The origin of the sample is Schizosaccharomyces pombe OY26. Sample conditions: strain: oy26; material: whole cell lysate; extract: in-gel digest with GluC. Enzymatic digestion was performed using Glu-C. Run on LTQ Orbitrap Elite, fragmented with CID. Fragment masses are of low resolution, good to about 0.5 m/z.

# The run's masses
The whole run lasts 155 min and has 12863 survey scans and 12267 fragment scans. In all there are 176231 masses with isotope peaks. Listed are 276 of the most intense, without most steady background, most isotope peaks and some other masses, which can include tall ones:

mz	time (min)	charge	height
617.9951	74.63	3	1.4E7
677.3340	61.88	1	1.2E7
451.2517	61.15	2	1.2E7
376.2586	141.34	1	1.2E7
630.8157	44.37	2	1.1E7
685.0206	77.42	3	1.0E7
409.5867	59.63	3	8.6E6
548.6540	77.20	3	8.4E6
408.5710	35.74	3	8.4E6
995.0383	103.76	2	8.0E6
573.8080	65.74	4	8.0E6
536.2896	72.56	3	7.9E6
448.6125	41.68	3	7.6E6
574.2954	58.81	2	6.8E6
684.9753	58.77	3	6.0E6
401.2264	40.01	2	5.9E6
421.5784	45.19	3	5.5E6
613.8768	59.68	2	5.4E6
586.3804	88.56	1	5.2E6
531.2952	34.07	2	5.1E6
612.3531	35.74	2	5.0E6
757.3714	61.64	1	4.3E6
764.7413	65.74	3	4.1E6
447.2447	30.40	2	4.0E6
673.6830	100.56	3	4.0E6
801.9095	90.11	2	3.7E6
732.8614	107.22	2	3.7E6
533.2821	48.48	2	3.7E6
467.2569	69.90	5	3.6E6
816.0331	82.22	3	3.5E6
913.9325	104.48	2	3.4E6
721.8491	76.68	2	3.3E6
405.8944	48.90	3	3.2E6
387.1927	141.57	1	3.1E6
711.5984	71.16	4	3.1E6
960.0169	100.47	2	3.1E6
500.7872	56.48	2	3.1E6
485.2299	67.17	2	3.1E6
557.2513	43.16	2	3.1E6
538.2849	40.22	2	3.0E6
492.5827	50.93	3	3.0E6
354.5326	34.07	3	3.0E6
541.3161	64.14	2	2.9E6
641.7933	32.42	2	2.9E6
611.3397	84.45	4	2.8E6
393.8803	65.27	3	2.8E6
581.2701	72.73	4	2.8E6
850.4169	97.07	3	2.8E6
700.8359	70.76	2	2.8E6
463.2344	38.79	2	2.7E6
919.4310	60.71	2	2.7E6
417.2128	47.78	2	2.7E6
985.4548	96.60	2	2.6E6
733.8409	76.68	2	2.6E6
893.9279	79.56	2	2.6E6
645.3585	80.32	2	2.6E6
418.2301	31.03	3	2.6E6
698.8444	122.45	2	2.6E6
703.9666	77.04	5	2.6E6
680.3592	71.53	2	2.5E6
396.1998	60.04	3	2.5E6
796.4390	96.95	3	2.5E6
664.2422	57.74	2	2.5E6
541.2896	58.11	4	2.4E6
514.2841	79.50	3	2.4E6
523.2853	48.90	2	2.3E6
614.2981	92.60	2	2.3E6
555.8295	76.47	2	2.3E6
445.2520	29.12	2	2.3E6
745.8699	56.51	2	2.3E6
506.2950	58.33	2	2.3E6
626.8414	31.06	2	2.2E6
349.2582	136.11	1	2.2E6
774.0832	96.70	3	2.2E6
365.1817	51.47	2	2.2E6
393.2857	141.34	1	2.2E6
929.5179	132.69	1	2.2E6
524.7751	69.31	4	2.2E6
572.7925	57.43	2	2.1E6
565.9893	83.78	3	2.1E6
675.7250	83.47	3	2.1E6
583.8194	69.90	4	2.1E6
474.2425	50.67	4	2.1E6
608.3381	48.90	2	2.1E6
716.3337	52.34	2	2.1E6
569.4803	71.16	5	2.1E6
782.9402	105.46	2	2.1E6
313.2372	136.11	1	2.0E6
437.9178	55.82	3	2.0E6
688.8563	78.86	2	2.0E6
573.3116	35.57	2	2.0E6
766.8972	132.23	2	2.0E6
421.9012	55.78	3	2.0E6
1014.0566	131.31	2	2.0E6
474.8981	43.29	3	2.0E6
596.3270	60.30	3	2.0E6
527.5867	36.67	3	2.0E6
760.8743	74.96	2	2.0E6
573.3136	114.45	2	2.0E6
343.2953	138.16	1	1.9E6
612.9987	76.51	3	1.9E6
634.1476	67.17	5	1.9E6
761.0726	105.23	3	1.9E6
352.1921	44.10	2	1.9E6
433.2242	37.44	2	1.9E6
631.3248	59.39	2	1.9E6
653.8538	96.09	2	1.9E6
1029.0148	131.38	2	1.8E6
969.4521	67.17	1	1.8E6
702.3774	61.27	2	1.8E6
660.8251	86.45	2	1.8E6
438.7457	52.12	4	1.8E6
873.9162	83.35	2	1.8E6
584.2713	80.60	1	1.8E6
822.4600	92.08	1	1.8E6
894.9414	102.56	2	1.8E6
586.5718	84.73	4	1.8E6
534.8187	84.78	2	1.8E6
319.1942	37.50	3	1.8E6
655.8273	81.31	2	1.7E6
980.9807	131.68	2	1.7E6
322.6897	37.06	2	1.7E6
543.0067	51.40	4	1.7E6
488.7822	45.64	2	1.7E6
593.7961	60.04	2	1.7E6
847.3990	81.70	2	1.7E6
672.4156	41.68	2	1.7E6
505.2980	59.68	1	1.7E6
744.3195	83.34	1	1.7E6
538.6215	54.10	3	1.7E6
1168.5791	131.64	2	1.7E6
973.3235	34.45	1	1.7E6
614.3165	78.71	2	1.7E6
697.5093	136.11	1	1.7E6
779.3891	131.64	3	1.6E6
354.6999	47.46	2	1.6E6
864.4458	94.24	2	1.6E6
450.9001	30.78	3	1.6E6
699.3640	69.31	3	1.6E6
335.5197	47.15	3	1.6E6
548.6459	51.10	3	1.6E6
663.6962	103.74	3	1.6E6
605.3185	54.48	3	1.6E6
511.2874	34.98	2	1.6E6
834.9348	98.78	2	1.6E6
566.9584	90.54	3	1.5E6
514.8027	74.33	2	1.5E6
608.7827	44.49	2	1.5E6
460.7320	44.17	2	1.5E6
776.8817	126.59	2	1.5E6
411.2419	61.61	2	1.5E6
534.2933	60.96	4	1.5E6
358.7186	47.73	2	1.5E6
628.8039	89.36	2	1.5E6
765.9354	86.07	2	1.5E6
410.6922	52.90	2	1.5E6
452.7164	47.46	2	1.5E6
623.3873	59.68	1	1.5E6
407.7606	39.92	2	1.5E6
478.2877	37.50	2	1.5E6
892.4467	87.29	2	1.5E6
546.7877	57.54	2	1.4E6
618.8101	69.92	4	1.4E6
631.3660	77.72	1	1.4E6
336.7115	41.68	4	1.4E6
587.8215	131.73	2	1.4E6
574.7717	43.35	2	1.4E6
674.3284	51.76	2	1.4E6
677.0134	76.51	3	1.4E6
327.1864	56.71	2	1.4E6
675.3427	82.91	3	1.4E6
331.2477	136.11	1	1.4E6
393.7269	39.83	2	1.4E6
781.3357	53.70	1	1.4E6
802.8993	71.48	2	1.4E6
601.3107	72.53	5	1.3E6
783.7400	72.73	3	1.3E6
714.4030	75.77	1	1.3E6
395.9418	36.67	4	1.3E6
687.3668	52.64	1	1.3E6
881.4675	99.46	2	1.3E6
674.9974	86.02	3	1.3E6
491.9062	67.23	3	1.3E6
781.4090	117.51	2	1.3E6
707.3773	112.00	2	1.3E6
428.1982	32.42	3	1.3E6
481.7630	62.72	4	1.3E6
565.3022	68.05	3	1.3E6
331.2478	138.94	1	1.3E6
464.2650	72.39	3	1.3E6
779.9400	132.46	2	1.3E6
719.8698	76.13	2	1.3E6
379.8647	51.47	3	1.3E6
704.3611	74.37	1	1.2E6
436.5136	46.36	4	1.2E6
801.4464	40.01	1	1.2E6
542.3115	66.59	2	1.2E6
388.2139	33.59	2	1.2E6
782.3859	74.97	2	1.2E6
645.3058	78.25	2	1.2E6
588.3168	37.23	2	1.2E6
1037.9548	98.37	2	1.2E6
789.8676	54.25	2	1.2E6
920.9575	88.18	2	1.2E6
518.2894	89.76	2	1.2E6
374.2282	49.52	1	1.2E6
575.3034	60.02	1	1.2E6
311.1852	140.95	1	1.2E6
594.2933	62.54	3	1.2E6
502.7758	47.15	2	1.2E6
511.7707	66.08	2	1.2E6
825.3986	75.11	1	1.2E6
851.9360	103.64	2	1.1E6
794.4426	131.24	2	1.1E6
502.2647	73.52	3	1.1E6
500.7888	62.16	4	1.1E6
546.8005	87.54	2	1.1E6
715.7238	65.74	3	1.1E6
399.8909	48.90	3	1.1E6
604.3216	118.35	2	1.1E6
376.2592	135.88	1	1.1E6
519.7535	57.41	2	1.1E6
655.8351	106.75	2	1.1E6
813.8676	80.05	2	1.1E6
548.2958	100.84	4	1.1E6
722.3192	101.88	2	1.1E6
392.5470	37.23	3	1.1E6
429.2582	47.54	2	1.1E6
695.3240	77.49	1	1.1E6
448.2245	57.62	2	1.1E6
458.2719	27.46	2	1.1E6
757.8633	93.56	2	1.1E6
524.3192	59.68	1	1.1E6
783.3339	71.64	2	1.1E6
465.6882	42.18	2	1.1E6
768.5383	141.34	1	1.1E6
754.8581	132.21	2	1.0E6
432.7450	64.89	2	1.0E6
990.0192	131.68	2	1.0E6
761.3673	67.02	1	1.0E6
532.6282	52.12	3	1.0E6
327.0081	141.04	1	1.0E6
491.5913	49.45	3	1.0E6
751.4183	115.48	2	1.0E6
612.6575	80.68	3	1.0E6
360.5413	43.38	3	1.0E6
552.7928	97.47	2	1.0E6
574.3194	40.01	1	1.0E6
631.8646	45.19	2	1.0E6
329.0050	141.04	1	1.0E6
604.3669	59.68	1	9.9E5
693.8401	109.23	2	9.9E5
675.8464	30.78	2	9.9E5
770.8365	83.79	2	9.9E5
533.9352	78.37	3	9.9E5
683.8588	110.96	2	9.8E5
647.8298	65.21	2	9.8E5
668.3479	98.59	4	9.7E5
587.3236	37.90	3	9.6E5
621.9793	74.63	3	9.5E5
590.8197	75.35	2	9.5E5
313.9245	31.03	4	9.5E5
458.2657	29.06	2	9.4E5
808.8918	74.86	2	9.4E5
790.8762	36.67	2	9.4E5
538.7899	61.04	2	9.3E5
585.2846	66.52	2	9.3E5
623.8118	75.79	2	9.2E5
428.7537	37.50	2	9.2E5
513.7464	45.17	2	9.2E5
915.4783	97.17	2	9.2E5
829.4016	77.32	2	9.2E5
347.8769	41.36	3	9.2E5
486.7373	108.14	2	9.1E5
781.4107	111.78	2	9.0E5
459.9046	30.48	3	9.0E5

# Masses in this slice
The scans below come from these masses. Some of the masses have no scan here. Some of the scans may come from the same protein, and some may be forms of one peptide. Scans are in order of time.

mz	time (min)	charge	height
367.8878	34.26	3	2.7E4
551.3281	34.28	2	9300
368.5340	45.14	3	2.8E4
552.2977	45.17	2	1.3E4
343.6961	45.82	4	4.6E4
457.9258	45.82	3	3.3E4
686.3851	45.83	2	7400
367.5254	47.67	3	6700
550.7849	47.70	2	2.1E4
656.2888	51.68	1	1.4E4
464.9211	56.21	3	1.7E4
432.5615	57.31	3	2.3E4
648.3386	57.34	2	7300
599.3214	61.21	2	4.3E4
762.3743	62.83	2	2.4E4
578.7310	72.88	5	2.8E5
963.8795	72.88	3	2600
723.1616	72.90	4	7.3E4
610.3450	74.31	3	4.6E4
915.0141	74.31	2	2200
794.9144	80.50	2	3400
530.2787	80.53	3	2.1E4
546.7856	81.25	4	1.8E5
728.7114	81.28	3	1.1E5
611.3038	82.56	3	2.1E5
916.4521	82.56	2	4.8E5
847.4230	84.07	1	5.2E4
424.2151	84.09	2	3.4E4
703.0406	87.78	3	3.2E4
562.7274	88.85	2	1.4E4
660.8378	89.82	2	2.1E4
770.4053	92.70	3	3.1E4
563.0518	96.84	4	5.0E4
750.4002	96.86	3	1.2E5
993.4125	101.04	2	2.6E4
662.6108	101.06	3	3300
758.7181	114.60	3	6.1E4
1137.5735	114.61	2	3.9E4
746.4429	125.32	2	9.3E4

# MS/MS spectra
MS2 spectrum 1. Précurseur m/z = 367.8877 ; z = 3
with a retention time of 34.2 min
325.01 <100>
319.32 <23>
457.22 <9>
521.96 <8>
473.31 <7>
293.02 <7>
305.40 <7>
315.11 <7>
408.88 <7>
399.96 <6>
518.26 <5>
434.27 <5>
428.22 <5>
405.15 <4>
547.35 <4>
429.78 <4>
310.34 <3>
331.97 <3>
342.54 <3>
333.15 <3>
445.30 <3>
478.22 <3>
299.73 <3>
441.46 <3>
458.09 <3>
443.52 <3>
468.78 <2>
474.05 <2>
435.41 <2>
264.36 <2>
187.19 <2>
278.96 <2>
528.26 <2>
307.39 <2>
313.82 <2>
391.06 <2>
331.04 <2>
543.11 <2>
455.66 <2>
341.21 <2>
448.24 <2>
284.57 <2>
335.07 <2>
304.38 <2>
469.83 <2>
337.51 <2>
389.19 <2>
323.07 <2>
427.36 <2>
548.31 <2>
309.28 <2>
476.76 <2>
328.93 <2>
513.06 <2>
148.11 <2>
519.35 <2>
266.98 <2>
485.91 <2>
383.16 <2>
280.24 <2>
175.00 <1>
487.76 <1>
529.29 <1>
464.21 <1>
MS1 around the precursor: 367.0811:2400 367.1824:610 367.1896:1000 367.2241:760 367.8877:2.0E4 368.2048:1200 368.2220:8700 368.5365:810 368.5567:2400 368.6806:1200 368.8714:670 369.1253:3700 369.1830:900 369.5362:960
Peak identities: 405.15 is y3 +TRE | 518.26 is y4 +I | 315.11 is b3 +RSA | 428.22 is b4 +L | 319.32 is b8^3+ | 519.35 is y4 13C
Shortlist:
1. RSALRITRE (99%)
From: Cytochrome b-c1 complex subunit 2, mitochondrial (qcr2, P78761)

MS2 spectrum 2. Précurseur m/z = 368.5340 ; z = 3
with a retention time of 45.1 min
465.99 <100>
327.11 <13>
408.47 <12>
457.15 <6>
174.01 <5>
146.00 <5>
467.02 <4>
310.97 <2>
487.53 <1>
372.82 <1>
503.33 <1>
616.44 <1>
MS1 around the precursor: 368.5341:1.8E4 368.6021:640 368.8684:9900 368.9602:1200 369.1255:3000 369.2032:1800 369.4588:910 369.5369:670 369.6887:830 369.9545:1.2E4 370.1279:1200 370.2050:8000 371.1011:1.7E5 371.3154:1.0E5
Peak identities: 503.33 is y4 | 616.44 is y5 +I | 408.47 is y7^2+ +AK | 465.99 is y8^2+ +D | 310.97 is y8^3+ | 174.01 is b1 +[+42.0106]-M | 146.00 is a1
Shortlist:
1. [+42.0106]-MDAKIKRAE (98%)
From: Golgi to ER traffic protein 4 (get4, O74432)

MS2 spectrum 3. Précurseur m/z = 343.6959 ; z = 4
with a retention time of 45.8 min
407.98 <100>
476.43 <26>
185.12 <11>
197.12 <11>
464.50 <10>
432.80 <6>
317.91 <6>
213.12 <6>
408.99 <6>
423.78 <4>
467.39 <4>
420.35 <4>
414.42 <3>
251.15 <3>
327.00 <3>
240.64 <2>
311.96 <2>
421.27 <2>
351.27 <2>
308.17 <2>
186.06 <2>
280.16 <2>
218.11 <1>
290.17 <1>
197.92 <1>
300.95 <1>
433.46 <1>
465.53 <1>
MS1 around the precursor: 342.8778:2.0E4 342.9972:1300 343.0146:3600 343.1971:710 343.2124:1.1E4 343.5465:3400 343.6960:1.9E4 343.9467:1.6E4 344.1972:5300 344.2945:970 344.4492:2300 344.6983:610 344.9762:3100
Peak identities: 432.80 is y7^2+ | 476.43 is y8^2+ +S | 251.15 is b2 +LH
Shortlist:
1. LHGISYTPKKVE (99%)
From: Cytochrome b-c1 complex subunit 2, mitochondrial (qcr2, P78761)

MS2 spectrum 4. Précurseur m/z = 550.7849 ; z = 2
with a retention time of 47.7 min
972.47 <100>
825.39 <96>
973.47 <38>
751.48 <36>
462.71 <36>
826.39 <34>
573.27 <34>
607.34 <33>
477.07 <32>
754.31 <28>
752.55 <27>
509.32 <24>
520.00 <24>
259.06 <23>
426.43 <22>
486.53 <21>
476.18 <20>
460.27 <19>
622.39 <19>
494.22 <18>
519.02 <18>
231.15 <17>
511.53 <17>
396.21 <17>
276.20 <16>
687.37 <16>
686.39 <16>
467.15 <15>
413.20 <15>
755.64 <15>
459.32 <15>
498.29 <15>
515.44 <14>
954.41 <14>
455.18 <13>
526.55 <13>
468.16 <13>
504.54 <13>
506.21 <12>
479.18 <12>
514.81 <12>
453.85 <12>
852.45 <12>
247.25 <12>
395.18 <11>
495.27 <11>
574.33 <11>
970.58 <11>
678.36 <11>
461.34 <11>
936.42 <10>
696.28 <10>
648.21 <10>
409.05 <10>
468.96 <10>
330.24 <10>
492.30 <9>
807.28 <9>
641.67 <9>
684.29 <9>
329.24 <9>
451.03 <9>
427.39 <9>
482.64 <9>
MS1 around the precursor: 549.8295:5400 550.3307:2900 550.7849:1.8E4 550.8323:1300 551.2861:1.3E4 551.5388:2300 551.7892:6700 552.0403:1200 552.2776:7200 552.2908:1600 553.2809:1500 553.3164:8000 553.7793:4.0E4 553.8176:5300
Peak identities: 479.18 is y4 | 607.34 is y5 +K | 754.31 is y6 +F | 825.39 is y7 +A | 972.47 is y8 +F | 276.20 is b2 +KF | 494.22 is b4 +AF | 622.39 is b5 +K | 954.41 is y8-18 | 329.24 is b3-18 | 330.24 is b3-17 | 259.06 is y2-18 or b2-17 | 413.20 is y7^2+ or b7^2+ | 826.39 is y7 13C | 973.47 is y8 13C
Shortlist:
1. KFAFKTTEE (99%)
From: Cytochrome b-c1 complex subunit 2, mitochondrial (qcr2, P78761)

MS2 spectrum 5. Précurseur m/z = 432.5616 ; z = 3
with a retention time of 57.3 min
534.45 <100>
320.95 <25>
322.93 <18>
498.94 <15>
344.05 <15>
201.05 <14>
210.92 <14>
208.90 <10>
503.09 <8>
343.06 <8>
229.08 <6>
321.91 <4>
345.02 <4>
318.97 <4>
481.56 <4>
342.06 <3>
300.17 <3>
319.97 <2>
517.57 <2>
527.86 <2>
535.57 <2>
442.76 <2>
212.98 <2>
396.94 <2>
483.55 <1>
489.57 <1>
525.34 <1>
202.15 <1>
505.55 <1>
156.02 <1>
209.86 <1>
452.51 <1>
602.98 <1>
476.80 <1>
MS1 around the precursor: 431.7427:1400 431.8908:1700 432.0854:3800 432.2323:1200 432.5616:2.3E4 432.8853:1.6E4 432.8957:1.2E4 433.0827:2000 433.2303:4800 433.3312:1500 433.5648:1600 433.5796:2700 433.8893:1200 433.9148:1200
Peak identities: 498.94 is y8^2+ | 534.45 is y9^2+ +A | 229.08 is b2 +DI | 300.17 is b3 +A | 210.92 is b2-18 | 201.05 is a2
Shortlist:
1. DIAIQQSDIRH (90%)
From: Xylulose kinase (xks1, Q9C0U6)

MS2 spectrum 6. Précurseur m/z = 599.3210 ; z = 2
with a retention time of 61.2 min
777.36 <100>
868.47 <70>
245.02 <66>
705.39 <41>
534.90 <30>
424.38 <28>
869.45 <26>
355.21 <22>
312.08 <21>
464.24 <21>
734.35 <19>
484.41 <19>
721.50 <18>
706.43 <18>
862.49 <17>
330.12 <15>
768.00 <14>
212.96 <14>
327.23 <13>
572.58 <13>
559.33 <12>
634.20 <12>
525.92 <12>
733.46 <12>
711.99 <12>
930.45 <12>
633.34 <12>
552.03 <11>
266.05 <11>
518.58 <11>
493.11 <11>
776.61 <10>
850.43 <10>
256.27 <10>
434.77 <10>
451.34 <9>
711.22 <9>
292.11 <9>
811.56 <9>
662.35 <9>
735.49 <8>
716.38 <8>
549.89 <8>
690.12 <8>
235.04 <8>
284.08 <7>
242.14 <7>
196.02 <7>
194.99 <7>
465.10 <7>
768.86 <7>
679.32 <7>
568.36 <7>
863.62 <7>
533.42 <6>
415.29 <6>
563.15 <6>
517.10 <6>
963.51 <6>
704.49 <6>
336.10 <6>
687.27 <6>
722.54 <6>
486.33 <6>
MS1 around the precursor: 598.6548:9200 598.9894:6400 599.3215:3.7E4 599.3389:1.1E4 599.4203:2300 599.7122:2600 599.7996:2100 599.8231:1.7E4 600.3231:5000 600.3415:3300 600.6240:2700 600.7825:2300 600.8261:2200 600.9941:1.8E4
Peak identities: 235.04 is y2 +SE | 336.10 is y3 +T | 464.24 is y4 +K | 705.39 is y6 +KL | 868.47 is y7 +Y | 434.77 is y7^2+ | 484.41 is y8^2+ +V | 534.90 is y9^2+ +T | 330.12 is b3 +[+42.0106]-STV | 493.11 is b4 +Y | 734.35 is b6 +KL | 862.49 is b7 +K | 963.51 is b8 +T | 559.33 is y5-18 | 850.43 is y7-18 | 312.08 is b3-18 | 716.38 is b6-18 | 525.92 is b9^2+ or y9-18^2+ | 465.10 is y4 13C | 706.43 is y6 13C | 735.49 is b6 13C | 863.62 is b7 13C | 869.45 is y7 13C
Shortlist:
1. [+42.0106]-STVYKLKTSE (99%)
From: Ribosome biogenesis protein brx1 (brx1, Q9HGL6)

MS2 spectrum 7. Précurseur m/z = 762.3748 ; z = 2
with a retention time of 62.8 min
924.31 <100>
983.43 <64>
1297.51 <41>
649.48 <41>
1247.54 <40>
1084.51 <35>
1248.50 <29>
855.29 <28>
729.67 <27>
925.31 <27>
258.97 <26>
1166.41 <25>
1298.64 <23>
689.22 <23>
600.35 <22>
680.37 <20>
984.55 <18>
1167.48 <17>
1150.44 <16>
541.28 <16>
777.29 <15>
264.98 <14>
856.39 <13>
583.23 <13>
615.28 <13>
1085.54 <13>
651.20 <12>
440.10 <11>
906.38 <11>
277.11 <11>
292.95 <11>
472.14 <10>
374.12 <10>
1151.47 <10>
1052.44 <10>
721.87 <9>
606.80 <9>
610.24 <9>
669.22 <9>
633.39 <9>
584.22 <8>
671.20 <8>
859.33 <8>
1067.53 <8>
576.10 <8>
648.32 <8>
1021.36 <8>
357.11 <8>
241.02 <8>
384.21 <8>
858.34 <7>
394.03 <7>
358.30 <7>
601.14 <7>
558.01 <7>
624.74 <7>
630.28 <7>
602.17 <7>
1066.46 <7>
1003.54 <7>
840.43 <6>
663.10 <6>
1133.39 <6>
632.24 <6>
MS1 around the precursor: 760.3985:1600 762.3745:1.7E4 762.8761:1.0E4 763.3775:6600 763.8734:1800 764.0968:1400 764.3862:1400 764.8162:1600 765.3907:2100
Peak identities: 277.11 is y2 +EE | 440.10 is y3 +Y | 541.28 is y4 +T | 669.22 is y5 +Q | 924.31 is y8 +PSA | 1052.44 is y9 +K | 1166.41 is y10 +N | 1297.51 is y11 +M | 649.48 is y11^2+ | 472.14 is b4 | 600.35 is b5 +K | 855.29 is b8 +PSA | 983.43 is b9 +Q | 1084.51 is b10 +T | 1247.54 is b11 +Y | 258.97 is y2-18 | 651.20 is y5-18 | 583.23 is b5-17 | 1066.46 is b10-18 | 1067.53 is b10-17 | 856.39 is b8 13C | 925.31 is y8 13C | 984.55 is b9 13C | 1085.54 is b10 13C | 1167.48 is y10 13C | 1248.50 is b11 13C | 1298.64 is y11 13C
Shortlist:
1. LIMNKPSAQTYEE (99%)
From: Xylulose kinase (xks1, Q9C0U6)

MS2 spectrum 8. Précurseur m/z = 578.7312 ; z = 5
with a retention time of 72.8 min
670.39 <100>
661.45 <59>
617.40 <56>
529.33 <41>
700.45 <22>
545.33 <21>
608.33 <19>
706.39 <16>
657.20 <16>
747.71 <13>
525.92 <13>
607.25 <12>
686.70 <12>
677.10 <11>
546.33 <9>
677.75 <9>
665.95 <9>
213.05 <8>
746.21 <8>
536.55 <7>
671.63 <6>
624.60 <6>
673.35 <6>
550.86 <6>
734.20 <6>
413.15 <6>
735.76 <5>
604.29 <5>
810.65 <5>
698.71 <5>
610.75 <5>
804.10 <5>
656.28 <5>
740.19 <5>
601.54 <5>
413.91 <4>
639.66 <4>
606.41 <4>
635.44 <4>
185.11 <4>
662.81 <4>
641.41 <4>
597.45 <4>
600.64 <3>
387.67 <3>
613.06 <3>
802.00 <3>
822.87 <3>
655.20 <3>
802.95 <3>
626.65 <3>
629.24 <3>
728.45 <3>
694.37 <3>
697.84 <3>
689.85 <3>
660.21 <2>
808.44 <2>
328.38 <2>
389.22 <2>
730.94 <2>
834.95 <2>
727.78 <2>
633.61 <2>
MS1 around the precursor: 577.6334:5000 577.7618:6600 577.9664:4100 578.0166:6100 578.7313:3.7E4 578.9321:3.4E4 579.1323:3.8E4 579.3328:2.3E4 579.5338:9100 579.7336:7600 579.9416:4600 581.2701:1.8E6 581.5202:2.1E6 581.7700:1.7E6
Peak identities: 389.22 is y3 +KIE | 545.33 is y5 +GV | 673.35 is y6 +Q | 700.45 is y13^2+ | 213.05 is b2 +VL | 746.21 is b14^2+ | 607.25 is b17^3+ +KTV | 677.10 is b19^3+ +PL | 706.39 is b20^3+ +S | 185.11 is a2 | 747.71 is y21^3+ or b7 | 546.33 is y5 13C
Shortlist:
1. VLPDPKPARSC[+57.0215]VAVKTVPLSTQGVKIE (99%)
From: Protein mmf1, mitochondrial (mmf1, O43003)

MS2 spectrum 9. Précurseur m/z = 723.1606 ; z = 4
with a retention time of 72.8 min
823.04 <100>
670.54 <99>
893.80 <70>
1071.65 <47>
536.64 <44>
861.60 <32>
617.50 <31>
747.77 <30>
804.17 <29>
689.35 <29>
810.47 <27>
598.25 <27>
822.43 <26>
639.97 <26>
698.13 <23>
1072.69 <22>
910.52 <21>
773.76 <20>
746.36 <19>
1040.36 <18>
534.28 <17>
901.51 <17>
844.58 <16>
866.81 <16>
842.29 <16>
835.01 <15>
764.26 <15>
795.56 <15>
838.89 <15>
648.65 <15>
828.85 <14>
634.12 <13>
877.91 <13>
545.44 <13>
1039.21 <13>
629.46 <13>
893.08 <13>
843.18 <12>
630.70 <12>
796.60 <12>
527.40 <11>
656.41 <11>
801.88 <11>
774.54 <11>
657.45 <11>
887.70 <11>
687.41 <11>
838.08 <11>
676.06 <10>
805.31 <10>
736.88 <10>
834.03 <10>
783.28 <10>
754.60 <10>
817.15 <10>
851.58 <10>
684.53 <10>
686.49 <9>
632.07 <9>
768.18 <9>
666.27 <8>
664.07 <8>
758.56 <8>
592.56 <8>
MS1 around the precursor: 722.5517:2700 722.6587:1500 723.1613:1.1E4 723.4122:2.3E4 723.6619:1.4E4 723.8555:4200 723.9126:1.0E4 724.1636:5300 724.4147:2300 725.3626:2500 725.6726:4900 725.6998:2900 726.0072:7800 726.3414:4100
Peak identities: 545.44 is y5 | 861.60 is y8 +STQ | 1071.65 is y10 +PL | 536.64 is y10^2+ | 747.77 is y21^3+ or b7 | 1072.69 is y10 13C
Shortlist:
1. VLPDPKPARSC[+57.0215]VAVKTVPLSTQGVKIE (90%)
From: Protein mmf1, mitochondrial (mmf1, O43003)

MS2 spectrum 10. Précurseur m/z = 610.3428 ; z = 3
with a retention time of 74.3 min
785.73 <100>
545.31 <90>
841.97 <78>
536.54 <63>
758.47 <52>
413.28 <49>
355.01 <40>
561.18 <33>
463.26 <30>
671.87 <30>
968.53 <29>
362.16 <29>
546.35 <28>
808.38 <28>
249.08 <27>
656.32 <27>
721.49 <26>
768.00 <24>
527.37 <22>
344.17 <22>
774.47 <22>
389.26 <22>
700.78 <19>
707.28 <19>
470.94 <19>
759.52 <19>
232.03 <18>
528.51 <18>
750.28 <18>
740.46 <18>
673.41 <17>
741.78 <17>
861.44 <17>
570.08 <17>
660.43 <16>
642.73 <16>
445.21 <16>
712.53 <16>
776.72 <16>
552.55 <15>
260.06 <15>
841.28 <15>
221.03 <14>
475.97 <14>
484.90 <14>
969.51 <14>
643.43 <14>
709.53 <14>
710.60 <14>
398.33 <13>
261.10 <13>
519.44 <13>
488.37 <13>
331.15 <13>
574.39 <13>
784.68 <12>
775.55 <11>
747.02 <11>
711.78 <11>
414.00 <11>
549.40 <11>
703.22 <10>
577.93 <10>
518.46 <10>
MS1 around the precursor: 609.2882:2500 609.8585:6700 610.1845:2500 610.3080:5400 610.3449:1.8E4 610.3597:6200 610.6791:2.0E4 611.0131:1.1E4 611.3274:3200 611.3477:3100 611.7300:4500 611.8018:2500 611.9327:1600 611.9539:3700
Against scan 9, the neutral mass is about 1060.61 Da lighter. Recurring here: scan 9's y5, y8 and y10^2+.
Peak identities: 389.26 is y3 +KIE | 488.37 is y4 +V | 545.31 is y5 +G | 673.41 is y6 +Q | 774.47 is y7 +T | 861.44 is y8 +S | 536.54 is y10^2+ +PL | 785.73 is y15^2+ | 260.06 is b2 +C[+57.0215]V | 331.15 is b3 +A | 758.47 is b7 | 968.53 is b9 +PL | 484.90 is b9^2+ | 841.97 is b16^2+ | 740.46 is b7-18 | 527.37 is y5-18 or y10-18^2+ | 546.35 is y5 13C | 759.52 is b7 13C | 775.55 is y7 13C | 969.51 is b9 13C
Shortlist:
1. C[+57.0215]VAVKTVPLSTQGVKIE (99%)
From: Protein mmf1, mitochondrial (mmf1, O43003)

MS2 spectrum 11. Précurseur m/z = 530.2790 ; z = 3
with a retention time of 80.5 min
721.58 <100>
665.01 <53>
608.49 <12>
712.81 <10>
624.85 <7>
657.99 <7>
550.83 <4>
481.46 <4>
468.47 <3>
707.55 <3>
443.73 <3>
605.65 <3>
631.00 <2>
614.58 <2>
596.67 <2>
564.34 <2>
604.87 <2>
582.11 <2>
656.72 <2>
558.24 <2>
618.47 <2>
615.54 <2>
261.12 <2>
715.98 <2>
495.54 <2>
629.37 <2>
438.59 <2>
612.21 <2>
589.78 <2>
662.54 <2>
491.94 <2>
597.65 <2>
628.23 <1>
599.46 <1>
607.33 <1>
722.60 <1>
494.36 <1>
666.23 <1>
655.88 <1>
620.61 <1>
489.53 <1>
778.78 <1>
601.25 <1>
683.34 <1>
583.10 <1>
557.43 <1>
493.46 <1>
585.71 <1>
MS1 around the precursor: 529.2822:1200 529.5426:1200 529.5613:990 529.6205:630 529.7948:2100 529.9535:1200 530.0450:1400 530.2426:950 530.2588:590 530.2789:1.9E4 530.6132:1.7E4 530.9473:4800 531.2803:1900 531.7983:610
Peak identities: 550.83 is b10^2+ | 608.49 is b11^2+ +D | 665.01 is b12^2+ +L | 721.58 is b13^2+ +L | 712.81 is b13-18^2+ or b13-17^2+
Shortlist:
1. KFKNADPDAIDLLE (90%)
From: Mitogen-activated protein kinase sty1 (sty1, Q09892)

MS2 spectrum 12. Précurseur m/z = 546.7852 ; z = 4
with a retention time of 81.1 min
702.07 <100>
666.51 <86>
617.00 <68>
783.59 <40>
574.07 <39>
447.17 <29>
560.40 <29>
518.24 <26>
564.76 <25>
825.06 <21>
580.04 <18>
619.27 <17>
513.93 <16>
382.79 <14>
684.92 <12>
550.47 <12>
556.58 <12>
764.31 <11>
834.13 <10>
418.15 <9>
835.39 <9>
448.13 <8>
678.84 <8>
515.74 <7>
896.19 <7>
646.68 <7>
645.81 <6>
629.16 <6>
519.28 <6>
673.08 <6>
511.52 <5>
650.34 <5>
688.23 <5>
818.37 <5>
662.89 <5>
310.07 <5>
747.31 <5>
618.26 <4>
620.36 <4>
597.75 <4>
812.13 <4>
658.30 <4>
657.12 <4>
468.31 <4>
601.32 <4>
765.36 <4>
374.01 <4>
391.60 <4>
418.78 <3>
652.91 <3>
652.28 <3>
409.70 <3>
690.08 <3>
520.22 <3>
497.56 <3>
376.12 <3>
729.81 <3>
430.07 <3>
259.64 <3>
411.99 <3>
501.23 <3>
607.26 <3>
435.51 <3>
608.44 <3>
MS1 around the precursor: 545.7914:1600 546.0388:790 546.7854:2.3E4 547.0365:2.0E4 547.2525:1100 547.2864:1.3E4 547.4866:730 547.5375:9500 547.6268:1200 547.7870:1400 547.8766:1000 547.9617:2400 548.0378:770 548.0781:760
Peak identities: 376.12 is y3 +KDN | 447.17 is y4 +A | 518.24 is y5 +A | 619.27 is y6 +T | 650.34 is b5 | 560.40 is b9^2+ | 617.00 is b10^2+ +L | 666.51 is b11^2+ +V | 702.07 is b12^2+ +A | 783.59 is b13^2+ +Y | 834.13 is b14^2+ +T | 556.58 is b14^3+ | 580.04 is b15^3+ +A | 684.92 is b18^3+ +AKD | 601.32 is y6-18 | 764.31 is y7-18 | 835.39 is y8-18 | 825.06 is b14-18^2+ | 448.13 is y4 13C | 519.28 is y5 13C | 620.36 is y6 13C
Shortlist:
1. WGYSRRVVDLVAYTAAKDN (99%)
From: Glyceraldehyde-3-phosphate dehydrogenase 1 (tdh1, P78958)

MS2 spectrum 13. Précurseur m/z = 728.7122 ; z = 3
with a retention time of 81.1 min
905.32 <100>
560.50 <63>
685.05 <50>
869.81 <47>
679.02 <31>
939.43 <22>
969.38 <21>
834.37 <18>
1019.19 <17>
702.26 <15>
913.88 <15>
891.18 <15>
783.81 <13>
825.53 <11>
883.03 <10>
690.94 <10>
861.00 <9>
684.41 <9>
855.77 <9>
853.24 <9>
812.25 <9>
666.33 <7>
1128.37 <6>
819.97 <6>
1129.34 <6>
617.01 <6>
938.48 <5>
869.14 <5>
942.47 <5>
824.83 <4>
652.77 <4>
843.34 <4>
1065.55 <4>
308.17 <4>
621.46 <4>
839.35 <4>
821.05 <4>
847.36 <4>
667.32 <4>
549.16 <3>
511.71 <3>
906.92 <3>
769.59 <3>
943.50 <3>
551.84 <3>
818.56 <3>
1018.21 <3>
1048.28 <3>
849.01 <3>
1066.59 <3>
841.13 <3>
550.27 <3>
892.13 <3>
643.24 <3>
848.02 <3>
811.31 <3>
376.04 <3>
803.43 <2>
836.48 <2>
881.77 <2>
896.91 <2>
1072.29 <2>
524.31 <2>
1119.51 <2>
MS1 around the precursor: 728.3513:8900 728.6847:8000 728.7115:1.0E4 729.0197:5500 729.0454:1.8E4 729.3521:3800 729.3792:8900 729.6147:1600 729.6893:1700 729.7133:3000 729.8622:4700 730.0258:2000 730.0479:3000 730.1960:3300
Same neutral mass as scan 12, in a different charge state and at about the same time. Recurring here: that scan's b9^2+, b10^2+, b11^2+, b12^2+, b13^2+, b14^2+, b18^3+ and y3.
Peak identities: 376.04 is y3 +KDN | 853.24 is y8 | 1065.55 is y10 +LV | 1119.51 is b9 | 560.50 is b9^2+ | 617.01 is b10^2+ +L | 666.33 is b11^2+ +V | 702.26 is b12^2+ +A | 783.81 is b13^2+ +Y | 834.37 is b14^2+ +T | 869.81 is b15^2+ +A | 969.38 is b17^2+ +AK | 685.05 is b18^3+ +D | 905.32 is b16^2+ or b7 | 1066.59 is y10 13C
Shortlist:
1. WGYSRRVVDLVAYTAAKDN (99%)
From: Glyceraldehyde-3-phosphate dehydrogenase 1 (tdh1, P78958)

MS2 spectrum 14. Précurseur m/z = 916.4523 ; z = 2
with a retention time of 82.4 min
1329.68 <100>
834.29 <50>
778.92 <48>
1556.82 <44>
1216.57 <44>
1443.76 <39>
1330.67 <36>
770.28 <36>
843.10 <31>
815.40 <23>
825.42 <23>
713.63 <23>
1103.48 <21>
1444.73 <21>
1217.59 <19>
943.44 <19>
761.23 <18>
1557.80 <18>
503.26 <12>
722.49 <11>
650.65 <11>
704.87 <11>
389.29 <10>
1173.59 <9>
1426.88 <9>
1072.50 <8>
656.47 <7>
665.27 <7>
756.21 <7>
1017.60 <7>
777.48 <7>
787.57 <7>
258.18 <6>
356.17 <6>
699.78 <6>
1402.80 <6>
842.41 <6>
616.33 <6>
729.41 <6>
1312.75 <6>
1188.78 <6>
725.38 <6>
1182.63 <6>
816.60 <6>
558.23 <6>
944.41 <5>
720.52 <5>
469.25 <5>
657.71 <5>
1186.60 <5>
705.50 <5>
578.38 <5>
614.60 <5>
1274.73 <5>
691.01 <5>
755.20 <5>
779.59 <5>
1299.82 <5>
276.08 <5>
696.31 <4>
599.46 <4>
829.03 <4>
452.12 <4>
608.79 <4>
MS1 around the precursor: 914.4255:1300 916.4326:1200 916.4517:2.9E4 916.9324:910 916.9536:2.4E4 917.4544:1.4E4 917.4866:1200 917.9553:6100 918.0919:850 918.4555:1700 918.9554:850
Peak identities: 276.08 is y2 +QE | 389.29 is y3 +L | 503.26 is y4 +N | 616.33 is y5 +L | 729.41 is y6 +L | 1017.60 is y8 +QC[+57.0215] | 1173.59 is y9 +R | 1274.73 is y10 +T | 1402.80 is y11 +Q | 258.18 is b3 +GTV | 558.23 is b6 +GDQ | 815.40 is b8 +TR | 943.44 is b9 +Q | 1103.48 is b10 +C[+57.0215] | 1216.57 is b11 +L | 608.79 is b11^2+ | 1329.68 is b12 +L | 1443.76 is b13 +N | 722.49 is b13^2+ | 1556.82 is b14 +L | 843.10 is b15^2+ +Q | 1312.75 is b12-17 | 778.92 is b14^2+ or y13-18^2+ | 944.41 is b9 13C | 1217.59 is b11 13C | 1330.67 is b12 13C | 1444.73 is b13 13C | 1557.80 is b14 13C
Shortlist:
1. GTVGDQTRQC[+57.0215]LLNLQE (99%)
From: Protein mmf1, mitochondrial (mmf1, O43003)

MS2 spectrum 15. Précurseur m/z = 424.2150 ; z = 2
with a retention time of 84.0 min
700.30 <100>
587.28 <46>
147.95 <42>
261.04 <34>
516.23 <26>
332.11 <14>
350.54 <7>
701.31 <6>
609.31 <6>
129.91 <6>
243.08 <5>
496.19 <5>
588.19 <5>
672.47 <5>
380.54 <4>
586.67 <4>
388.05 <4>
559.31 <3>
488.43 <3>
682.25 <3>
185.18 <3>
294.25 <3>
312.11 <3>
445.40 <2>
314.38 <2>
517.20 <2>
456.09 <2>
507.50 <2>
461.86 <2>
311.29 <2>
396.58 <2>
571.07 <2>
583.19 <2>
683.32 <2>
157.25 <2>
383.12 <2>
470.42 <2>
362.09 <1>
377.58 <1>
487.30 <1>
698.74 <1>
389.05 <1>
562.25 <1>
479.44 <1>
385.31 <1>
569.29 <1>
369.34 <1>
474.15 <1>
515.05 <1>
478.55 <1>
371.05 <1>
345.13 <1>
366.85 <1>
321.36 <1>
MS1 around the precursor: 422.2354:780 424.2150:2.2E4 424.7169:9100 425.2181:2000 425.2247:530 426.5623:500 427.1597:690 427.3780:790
Peak identities: 147.95 is y1 +E | 261.04 is y2 +L | 332.11 is y3 +A | 516.23 is b4 | 587.28 is b5 +A | 700.30 is b6 +L | 129.91 is y1-18 | 682.25 is b6-18 | 517.20 is b4 13C | 588.19 is b5 13C | 701.31 is b6 13C
Shortlist:
1. IEC[+57.0215]IALE (99%)
From: Protein mmf1, mitochondrial (mmf1, O43003)

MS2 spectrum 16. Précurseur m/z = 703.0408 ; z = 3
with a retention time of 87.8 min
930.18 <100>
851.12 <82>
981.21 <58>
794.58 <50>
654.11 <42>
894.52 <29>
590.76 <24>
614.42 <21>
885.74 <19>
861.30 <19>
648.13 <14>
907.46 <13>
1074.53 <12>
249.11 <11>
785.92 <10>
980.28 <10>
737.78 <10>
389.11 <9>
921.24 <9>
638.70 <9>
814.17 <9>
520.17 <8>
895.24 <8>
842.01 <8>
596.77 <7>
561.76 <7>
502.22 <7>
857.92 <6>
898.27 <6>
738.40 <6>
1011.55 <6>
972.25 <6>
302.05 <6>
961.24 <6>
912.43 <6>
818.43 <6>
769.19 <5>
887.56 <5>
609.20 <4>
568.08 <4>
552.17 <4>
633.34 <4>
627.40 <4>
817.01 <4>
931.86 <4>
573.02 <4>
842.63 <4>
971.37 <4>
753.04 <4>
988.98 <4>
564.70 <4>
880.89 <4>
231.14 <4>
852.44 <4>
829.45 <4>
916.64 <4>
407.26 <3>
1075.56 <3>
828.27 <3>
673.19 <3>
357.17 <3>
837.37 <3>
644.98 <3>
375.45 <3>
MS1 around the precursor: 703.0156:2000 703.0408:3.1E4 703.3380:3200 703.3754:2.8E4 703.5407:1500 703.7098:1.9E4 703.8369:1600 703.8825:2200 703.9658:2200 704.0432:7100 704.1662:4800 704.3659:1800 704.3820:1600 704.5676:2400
Peak identities: 249.11 is y2 +TE | 407.26 is y4 +SA | 520.17 is y5 +L | 633.34 is y6 +I | 818.43 is y8 +NA | 916.64 is y17^2+ | 1074.53 is b9 | 737.78 is b13^2+ | 794.58 is b14^2+ +I | 851.12 is b15^2+ +L | 894.52 is b16^2+ +S | 930.18 is b17^2+ +A | 980.28 is b18^2+ +T | 654.11 is b18^3+ | 231.14 is y2-18 | 389.11 is y4-18 | 502.22 is y5-18 | 907.46 is y17-18^2+ | 357.17 is b3-18 | 885.74 is b16-18^2+ | 921.24 is b17-18^2+ | 785.92 is b14-17^2+ or b14-18^2+ | 1075.56 is b9 13C
Shortlist:
1. KFVWEPSTVKSNAILSATE (99%)
From: Probable T-complex protein 1 subunit eta (cct7, P87153)

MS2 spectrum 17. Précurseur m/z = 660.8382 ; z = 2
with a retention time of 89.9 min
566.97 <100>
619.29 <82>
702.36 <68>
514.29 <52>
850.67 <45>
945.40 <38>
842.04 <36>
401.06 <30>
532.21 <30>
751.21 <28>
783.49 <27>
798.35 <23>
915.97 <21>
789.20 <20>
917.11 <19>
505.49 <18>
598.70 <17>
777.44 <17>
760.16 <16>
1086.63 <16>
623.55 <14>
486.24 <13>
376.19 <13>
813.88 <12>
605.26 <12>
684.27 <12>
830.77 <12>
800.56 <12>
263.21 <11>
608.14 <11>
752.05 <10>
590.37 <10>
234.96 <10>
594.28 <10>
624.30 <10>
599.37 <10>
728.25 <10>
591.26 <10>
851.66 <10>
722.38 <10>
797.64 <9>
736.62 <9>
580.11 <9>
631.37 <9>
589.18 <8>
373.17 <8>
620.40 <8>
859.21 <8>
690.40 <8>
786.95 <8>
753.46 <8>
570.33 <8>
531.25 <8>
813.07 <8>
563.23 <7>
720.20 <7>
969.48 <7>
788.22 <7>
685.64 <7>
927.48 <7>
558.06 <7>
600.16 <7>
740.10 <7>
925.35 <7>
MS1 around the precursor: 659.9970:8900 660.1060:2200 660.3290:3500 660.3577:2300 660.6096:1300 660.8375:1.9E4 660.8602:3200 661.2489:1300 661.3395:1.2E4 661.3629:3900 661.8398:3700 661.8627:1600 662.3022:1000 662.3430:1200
Peak identities: 234.96 is y2 +SE | 532.21 is y5 +PSI | 619.29 is y6 +S | 690.40 is y7 +A | 777.44 is y8 +S | 945.40 is y10 +PA | 263.21 is b2 +VY | 376.19 is b3 +L | 631.37 is b6 +PAS | 702.36 is b7 +A | 1086.63 is b11 | 927.48 is y10-18 | 684.27 is b7-18 | 620.40 is y6 13C
Shortlist:
1. VYLPASASPSISE (99%)
From: Cytochrome b-c1 complex subunit 2, mitochondrial (qcr2, P78761)

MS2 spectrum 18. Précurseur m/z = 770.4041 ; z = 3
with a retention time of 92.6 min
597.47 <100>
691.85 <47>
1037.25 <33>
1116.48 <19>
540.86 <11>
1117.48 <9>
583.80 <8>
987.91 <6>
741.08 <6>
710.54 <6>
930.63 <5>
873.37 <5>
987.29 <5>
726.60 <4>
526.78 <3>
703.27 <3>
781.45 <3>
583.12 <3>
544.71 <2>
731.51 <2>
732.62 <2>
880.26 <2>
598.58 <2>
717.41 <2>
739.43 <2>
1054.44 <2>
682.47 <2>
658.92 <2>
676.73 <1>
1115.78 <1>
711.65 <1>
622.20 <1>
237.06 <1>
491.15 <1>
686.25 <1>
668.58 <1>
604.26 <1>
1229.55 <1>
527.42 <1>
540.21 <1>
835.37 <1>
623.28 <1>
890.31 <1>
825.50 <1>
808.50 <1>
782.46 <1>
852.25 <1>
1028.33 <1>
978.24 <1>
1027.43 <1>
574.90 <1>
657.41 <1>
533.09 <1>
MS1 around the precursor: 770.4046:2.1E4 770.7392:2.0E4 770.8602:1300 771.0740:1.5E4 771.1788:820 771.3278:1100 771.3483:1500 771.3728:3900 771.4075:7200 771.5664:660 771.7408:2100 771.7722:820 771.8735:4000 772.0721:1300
Peak identities: 1116.48 is y10 | 540.86 is b9^2+ | 597.47 is b10^2+ +I | 710.54 is b12^2+ +PE | 544.71 is b14^3+ +DP | 930.63 is b16^2+ +LD | 987.91 is b17^2+ +N | 1037.25 is b18^2+ +V | 691.85 is b18^3+ | 1117.48 is y10 13C
Shortlist:
1. RQVRAQQNVIPEDPLDNVFA (99%)
From: Ribosome biogenesis protein brx1 (brx1, Q9HGL6)

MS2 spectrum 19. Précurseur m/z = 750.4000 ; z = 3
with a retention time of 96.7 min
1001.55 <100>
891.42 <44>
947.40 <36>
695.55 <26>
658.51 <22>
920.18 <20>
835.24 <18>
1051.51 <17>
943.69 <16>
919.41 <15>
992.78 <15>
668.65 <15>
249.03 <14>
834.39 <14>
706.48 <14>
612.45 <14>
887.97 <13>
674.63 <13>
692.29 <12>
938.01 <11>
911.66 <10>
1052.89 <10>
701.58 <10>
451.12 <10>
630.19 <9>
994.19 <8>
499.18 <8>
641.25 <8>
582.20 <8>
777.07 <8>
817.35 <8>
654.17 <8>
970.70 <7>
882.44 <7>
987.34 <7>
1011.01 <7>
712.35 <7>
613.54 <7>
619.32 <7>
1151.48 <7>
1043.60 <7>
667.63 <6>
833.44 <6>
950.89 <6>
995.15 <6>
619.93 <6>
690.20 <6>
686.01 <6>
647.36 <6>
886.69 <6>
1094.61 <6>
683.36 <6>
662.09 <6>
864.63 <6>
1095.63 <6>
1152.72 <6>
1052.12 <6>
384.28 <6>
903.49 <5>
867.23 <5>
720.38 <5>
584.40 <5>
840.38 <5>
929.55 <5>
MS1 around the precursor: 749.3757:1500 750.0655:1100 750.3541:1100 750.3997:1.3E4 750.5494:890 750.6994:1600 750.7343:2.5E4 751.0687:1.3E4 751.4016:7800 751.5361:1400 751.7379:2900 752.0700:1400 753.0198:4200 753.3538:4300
Peak identities: 249.03 is y2 +TE | 582.20 is y5 +LGY | 1094.61 is y10 | 1151.48 is y11 +G | 641.25 is y12^2+ +E | 911.66 is y18^2+ | 947.40 is y19^2+ +A | 1011.01 is y20^2+ +K | 674.63 is y20^3+ | 612.45 is b6 | 882.44 is b9 +KAA | 692.29 is b14^2+ | 834.39 is b17^2+ +KGV | 891.42 is b18^2+ +L | 919.41 is b19^2+ +G | 1051.51 is b21^2+ +YT | 701.58 is b21^3+ | 451.12 is y4-18 | 938.01 is y19-18^2+ | 864.63 is b9-18 | 499.18 is b5 or y9^2+ | 613.54 is b6 13C
Shortlist:
1. DIKAAIKAASEGPMKGVLGYTE (99%)
From: Glyceraldehyde-3-phosphate dehydrogenase 1 (tdh1, P78958) (or a close relative)

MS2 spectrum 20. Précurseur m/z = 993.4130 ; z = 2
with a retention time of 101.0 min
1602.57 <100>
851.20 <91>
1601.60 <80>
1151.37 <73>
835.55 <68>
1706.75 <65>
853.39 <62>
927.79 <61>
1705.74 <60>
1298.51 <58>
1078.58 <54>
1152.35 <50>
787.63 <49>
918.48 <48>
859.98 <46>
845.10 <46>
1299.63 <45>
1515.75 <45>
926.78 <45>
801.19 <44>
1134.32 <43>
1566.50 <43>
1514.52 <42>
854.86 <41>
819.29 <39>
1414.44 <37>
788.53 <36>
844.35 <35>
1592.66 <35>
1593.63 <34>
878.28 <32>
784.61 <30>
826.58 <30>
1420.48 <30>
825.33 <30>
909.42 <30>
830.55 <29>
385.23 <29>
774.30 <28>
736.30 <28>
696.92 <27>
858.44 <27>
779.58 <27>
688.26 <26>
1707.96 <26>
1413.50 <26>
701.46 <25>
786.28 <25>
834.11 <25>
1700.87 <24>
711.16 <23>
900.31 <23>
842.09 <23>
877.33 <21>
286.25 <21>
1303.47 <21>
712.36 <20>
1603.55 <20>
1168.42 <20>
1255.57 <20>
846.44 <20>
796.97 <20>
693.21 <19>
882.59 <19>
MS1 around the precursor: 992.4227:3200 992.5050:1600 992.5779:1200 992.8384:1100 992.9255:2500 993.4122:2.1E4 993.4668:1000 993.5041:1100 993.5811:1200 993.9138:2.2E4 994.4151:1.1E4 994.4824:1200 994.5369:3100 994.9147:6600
Peak identities: 819.29 is y7 | 1151.37 is y10 +C[+57.0215]GD | 1298.51 is y11 +F | 1413.50 is y12 +D | 1514.52 is y13 +T | 1601.60 is y14 +S | 1700.87 is y15 +V | 851.20 is y15^2+ | 900.31 is y16^2+ +V | 286.25 is b3 +DAV | 385.23 is b4 +V | 688.26 is b7 +STD | 835.55 is b8 +F | 1592.66 is b15 | 796.97 is b15^2+ | 1705.74 is b16 +I | 853.39 is b16^2+ | 842.09 is y15-18^2+ | 1152.35 is y10 13C | 1299.63 is y11 13C | 1593.63 is b15 13C | 1706.75 is b16 13C
Shortlist:
1. DAVVSTDFC[+57.0215]GDNHSSIFD (99%)
From: Glyceraldehyde-3-phosphate dehydrogenase 1 (tdh1, P78958)

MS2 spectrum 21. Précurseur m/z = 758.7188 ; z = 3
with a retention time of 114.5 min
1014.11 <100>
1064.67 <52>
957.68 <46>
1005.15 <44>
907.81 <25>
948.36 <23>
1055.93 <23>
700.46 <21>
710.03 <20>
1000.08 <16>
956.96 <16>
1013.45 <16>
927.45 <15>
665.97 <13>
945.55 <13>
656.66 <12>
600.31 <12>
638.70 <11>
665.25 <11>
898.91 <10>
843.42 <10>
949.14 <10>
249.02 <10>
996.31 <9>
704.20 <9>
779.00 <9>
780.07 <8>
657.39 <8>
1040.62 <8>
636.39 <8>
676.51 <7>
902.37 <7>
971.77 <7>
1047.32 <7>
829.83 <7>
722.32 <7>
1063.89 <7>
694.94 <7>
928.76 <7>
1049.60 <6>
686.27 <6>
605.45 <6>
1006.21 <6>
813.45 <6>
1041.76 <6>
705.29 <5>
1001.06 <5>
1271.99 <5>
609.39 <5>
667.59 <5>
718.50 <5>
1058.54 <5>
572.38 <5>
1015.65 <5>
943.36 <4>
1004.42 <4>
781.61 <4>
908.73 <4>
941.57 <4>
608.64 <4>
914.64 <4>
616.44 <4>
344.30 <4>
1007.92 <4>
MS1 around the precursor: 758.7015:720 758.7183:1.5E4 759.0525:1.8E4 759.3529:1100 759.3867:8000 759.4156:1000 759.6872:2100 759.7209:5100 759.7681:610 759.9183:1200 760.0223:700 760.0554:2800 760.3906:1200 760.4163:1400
Relative to scan 14, the neutral mass is about 442.24 Da heavier. Recurring here: scan 14's b9, b13^2+ and b15^2+. Shifted by that mass: that scan's y2 to 718.50 (y6 here), y4 to 945.55 (y8 here).
Peak identities: 249.02 is y2 +TE | 718.50 is y6 | 945.55 is y8 +NL | 943.36 is b9 | 665.25 is b12^2+ +C[+57.0215]LL | 722.32 is b13^2+ +N | 779.00 is b14^2+ +L | 843.42 is b15^2+ +Q | 907.81 is b16^2+ +E | 956.96 is b17^2+ +V | 1013.45 is b18^2+ +L | 344.30 is y3-18 | 572.38 is y5-18 | 700.46 is y6-18 | 813.45 is y7-18 | 927.45 is y8-18 | 1040.62 is y9-18 | 1000.08 is y17-18^2+ | 898.91 is b16-17^2+ or b16-18^2+ | 948.36 is b17-18^2+ or b17-17^2+ | 1041.76 is y9-18 13C
Shortlist:
1. GTVGDQTRQC[+57.0215]LLNLQEVLTE (99%)
From: Protein mmf1, mitochondrial (mmf1, O43003)

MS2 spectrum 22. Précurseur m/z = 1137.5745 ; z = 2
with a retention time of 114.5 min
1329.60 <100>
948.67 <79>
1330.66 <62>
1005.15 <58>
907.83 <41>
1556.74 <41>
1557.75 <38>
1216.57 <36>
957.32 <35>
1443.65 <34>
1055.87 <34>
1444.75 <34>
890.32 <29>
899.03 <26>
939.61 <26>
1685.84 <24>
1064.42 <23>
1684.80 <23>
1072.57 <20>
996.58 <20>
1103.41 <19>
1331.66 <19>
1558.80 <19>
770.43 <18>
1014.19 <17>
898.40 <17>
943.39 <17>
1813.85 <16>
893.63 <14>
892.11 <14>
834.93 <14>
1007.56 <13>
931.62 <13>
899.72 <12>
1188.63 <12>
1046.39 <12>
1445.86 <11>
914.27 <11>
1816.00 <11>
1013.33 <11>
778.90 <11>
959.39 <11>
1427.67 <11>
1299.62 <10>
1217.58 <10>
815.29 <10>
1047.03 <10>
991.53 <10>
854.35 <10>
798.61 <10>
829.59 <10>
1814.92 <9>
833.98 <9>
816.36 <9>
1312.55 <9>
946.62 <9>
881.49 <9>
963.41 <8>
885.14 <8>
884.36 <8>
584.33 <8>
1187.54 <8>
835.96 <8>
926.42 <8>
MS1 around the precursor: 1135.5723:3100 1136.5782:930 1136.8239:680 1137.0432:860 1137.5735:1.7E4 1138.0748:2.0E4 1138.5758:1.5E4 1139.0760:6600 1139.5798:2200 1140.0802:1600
Against scan 14, this peptide measures about 442.24 Da heavier. The peaks in common include scan 14's b8, b9, b10, b11, b12, b13 and b14.
Peak identities: 1331.66 is y11 | 815.29 is b8 | 943.39 is b9 +Q | 1103.41 is b10 +C[+57.0215] | 1216.57 is b11 +L | 1329.60 is b12 +L | 1443.65 is b13 +N | 1556.74 is b14 +L | 778.90 is b14^2+ | 1684.80 is b15 +Q | 1813.85 is b16 +E | 926.42 is b9-17 | 1312.55 is b12-17 | 1217.58 is b11 13C | 1330.66 is b12 13C | 1444.75 is b13 13C | 1557.75 is b14 13C | 1685.84 is b15 13C | 1814.92 is b16 13C
Shortlist:
1. GTVGDQTRQC[+57.0215]LLNLQEVLTE (99%)
From: Protein mmf1, mitochondrial (mmf1, O43003)

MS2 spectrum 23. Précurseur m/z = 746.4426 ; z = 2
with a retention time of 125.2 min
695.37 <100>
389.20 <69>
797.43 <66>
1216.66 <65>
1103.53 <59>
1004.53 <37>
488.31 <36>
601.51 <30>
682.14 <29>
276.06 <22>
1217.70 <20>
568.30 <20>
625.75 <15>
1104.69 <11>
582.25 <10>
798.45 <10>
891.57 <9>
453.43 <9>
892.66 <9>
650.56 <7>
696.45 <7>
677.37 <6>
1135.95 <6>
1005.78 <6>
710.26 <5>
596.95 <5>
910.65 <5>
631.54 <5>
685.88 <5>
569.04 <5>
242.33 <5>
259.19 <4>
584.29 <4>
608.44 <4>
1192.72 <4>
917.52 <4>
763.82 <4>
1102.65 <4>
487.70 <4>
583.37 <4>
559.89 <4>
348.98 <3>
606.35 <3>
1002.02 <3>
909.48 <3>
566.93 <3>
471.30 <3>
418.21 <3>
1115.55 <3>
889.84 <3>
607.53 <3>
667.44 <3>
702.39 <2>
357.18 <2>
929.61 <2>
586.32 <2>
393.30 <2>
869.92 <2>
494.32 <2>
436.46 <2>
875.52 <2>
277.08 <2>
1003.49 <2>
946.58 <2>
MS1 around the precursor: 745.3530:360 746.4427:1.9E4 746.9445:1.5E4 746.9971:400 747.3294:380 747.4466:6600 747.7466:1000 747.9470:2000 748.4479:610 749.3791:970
Peak identities: 276.06 is y2 +KE | 389.20 is y3 +L | 488.31 is y4 +V | 601.51 is y5 +I | 797.43 is y7 +PV | 910.65 is y8 +I | 568.30 is y10^2+ +PQ | 1192.72 is y11 +G | 596.95 is y11^2+ | 625.75 is y12^2+ +G | 682.14 is y13^2+ +L | 357.18 is b4 | 582.25 is b6 +PQ | 695.37 is b7 +I | 891.57 is b9 +PV | 1004.53 is b10 +I | 1103.53 is b11 +V | 1216.66 is b12 +L | 259.19 is y2-17 | 471.30 is y4-17 | 584.29 is y5-17 | 677.37 is b7-18 | 696.45 is b7 13C | 798.45 is y7 13C | 1104.69 is b11 13C | 1217.70 is b12 13C
Shortlist:
1. [+42.0106]-SLGGPQIPVIVLKE (99%)
From: Probable T-complex protein 1 subunit eta (cct7, P87153)

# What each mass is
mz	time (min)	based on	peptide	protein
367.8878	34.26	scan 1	RSALRITRE	qcr2
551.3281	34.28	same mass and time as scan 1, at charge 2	RSALRITRE	qcr2
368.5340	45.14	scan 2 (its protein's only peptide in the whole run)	[+42.0106]-MDAKIKRAE	get4 (rests on one peptide)
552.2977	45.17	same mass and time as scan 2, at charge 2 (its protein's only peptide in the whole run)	[+42.0106]-MDAKIKRAE	get4 (rests on one peptide)
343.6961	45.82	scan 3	LHGISYTPKKVE	qcr2
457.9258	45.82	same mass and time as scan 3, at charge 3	LHGISYTPKKVE	qcr2
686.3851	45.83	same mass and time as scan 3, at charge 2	LHGISYTPKKVE	qcr2
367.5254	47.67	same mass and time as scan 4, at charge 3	KFAFKTTEE	qcr2
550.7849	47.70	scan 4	KFAFKTTEE	qcr2
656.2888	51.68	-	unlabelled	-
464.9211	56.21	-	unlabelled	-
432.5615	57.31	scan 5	DIAIQQSDIRH	xks1
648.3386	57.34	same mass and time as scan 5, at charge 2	DIAIQQSDIRH	xks1
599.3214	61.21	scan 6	[+42.0106]-STVYKLKTSE	brx1
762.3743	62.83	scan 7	LIMNKPSAQTYEE	xks1
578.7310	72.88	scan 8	VLPDPKPARSC[+57.0215]VAVKTVPLSTQGVKIE	mmf1
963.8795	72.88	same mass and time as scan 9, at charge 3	VLPDPKPARSC[+57.0215]VAVKTVPLSTQGVKIE	mmf1
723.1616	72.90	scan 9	VLPDPKPARSC[+57.0215]VAVKTVPLSTQGVKIE	mmf1
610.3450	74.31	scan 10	C[+57.0215]VAVKTVPLSTQGVKIE	mmf1
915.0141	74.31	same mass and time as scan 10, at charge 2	C[+57.0215]VAVKTVPLSTQGVKIE	mmf1
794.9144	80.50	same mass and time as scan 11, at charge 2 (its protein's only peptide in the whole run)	KFKNADPDAIDLLE	sty1 (rests on one peptide)
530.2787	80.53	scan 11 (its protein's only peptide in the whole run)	KFKNADPDAIDLLE	sty1 (rests on one peptide)
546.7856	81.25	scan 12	WGYSRRVVDLVAYTAAKDN	tdh1
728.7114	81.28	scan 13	WGYSRRVVDLVAYTAAKDN	tdh1
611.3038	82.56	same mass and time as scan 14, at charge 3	GTVGDQTRQC[+57.0215]LLNLQE	mmf1
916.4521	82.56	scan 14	GTVGDQTRQC[+57.0215]LLNLQE	mmf1
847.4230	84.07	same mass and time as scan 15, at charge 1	IEC[+57.0215]IALE	mmf1
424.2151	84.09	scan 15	IEC[+57.0215]IALE	mmf1
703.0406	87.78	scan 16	KFVWEPSTVKSNAILSATE	cct7
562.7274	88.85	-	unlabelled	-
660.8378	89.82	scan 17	VYLPASASPSISE	qcr2
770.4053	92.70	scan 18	RQVRAQQNVIPEDPLDNVFA	brx1
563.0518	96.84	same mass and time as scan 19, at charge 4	DIKAAIKAASEGPMKGVLGYTE	tdh1 (or a close relative)
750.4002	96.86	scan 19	DIKAAIKAASEGPMKGVLGYTE	tdh1 (or a close relative)
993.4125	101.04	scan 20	DAVVSTDFC[+57.0215]GDNHSSIFD	tdh1
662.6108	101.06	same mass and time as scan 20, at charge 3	DAVVSTDFC[+57.0215]GDNHSSIFD	tdh1
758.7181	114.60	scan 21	GTVGDQTRQC[+57.0215]LLNLQEVLTE	mmf1
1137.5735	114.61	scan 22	GTVGDQTRQC[+57.0215]LLNLQEVLTE	mmf1
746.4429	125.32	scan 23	[+42.0106]-SLGGPQIPVIVLKE	cct7

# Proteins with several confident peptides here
- Scans 1, 3, 4 and 17: 4 peptides of Cytochrome b-c1 complex subunit 2, mitochondrial (qcr2, P78761). These scans cover residues 18-29, 67-84 and 173-185 of its 426 residues.
- Scans 5 and 7: 2 peptides of Xylulose kinase (xks1, Q9C0U6). These scans cover residues 520-532 and 545-555 of its 555 residues.
- Scans 6 and 18: 2 peptides of Ribosome biogenesis protein brx1 (brx1, Q9HGL6). These scans cover residues 2-11 and 276-295 of its 295 residues.
- Scans 8, 9, 10, 14, 15, 21 and 22: 5 peptides of Protein mmf1, mitochondrial (mmf1, O43003). These scans cover residues 79-98 and 129-162 of its 162 residues.
- Scans 12, 13, 19 and 20: 3 peptides of Glyceraldehyde-3-phosphate dehydrogenase 1 (tdh1, P78958). These scans cover residues 257-296 and 318-336 of its 336 residues. 1 of the peptides could also come from a close relative.
- Scans 16 and 23: 2 peptides of Probable T-complex protein 1 subunit eta (cct7, P87153). These scans cover residues 2-15 and 495-513 of its 558 residues.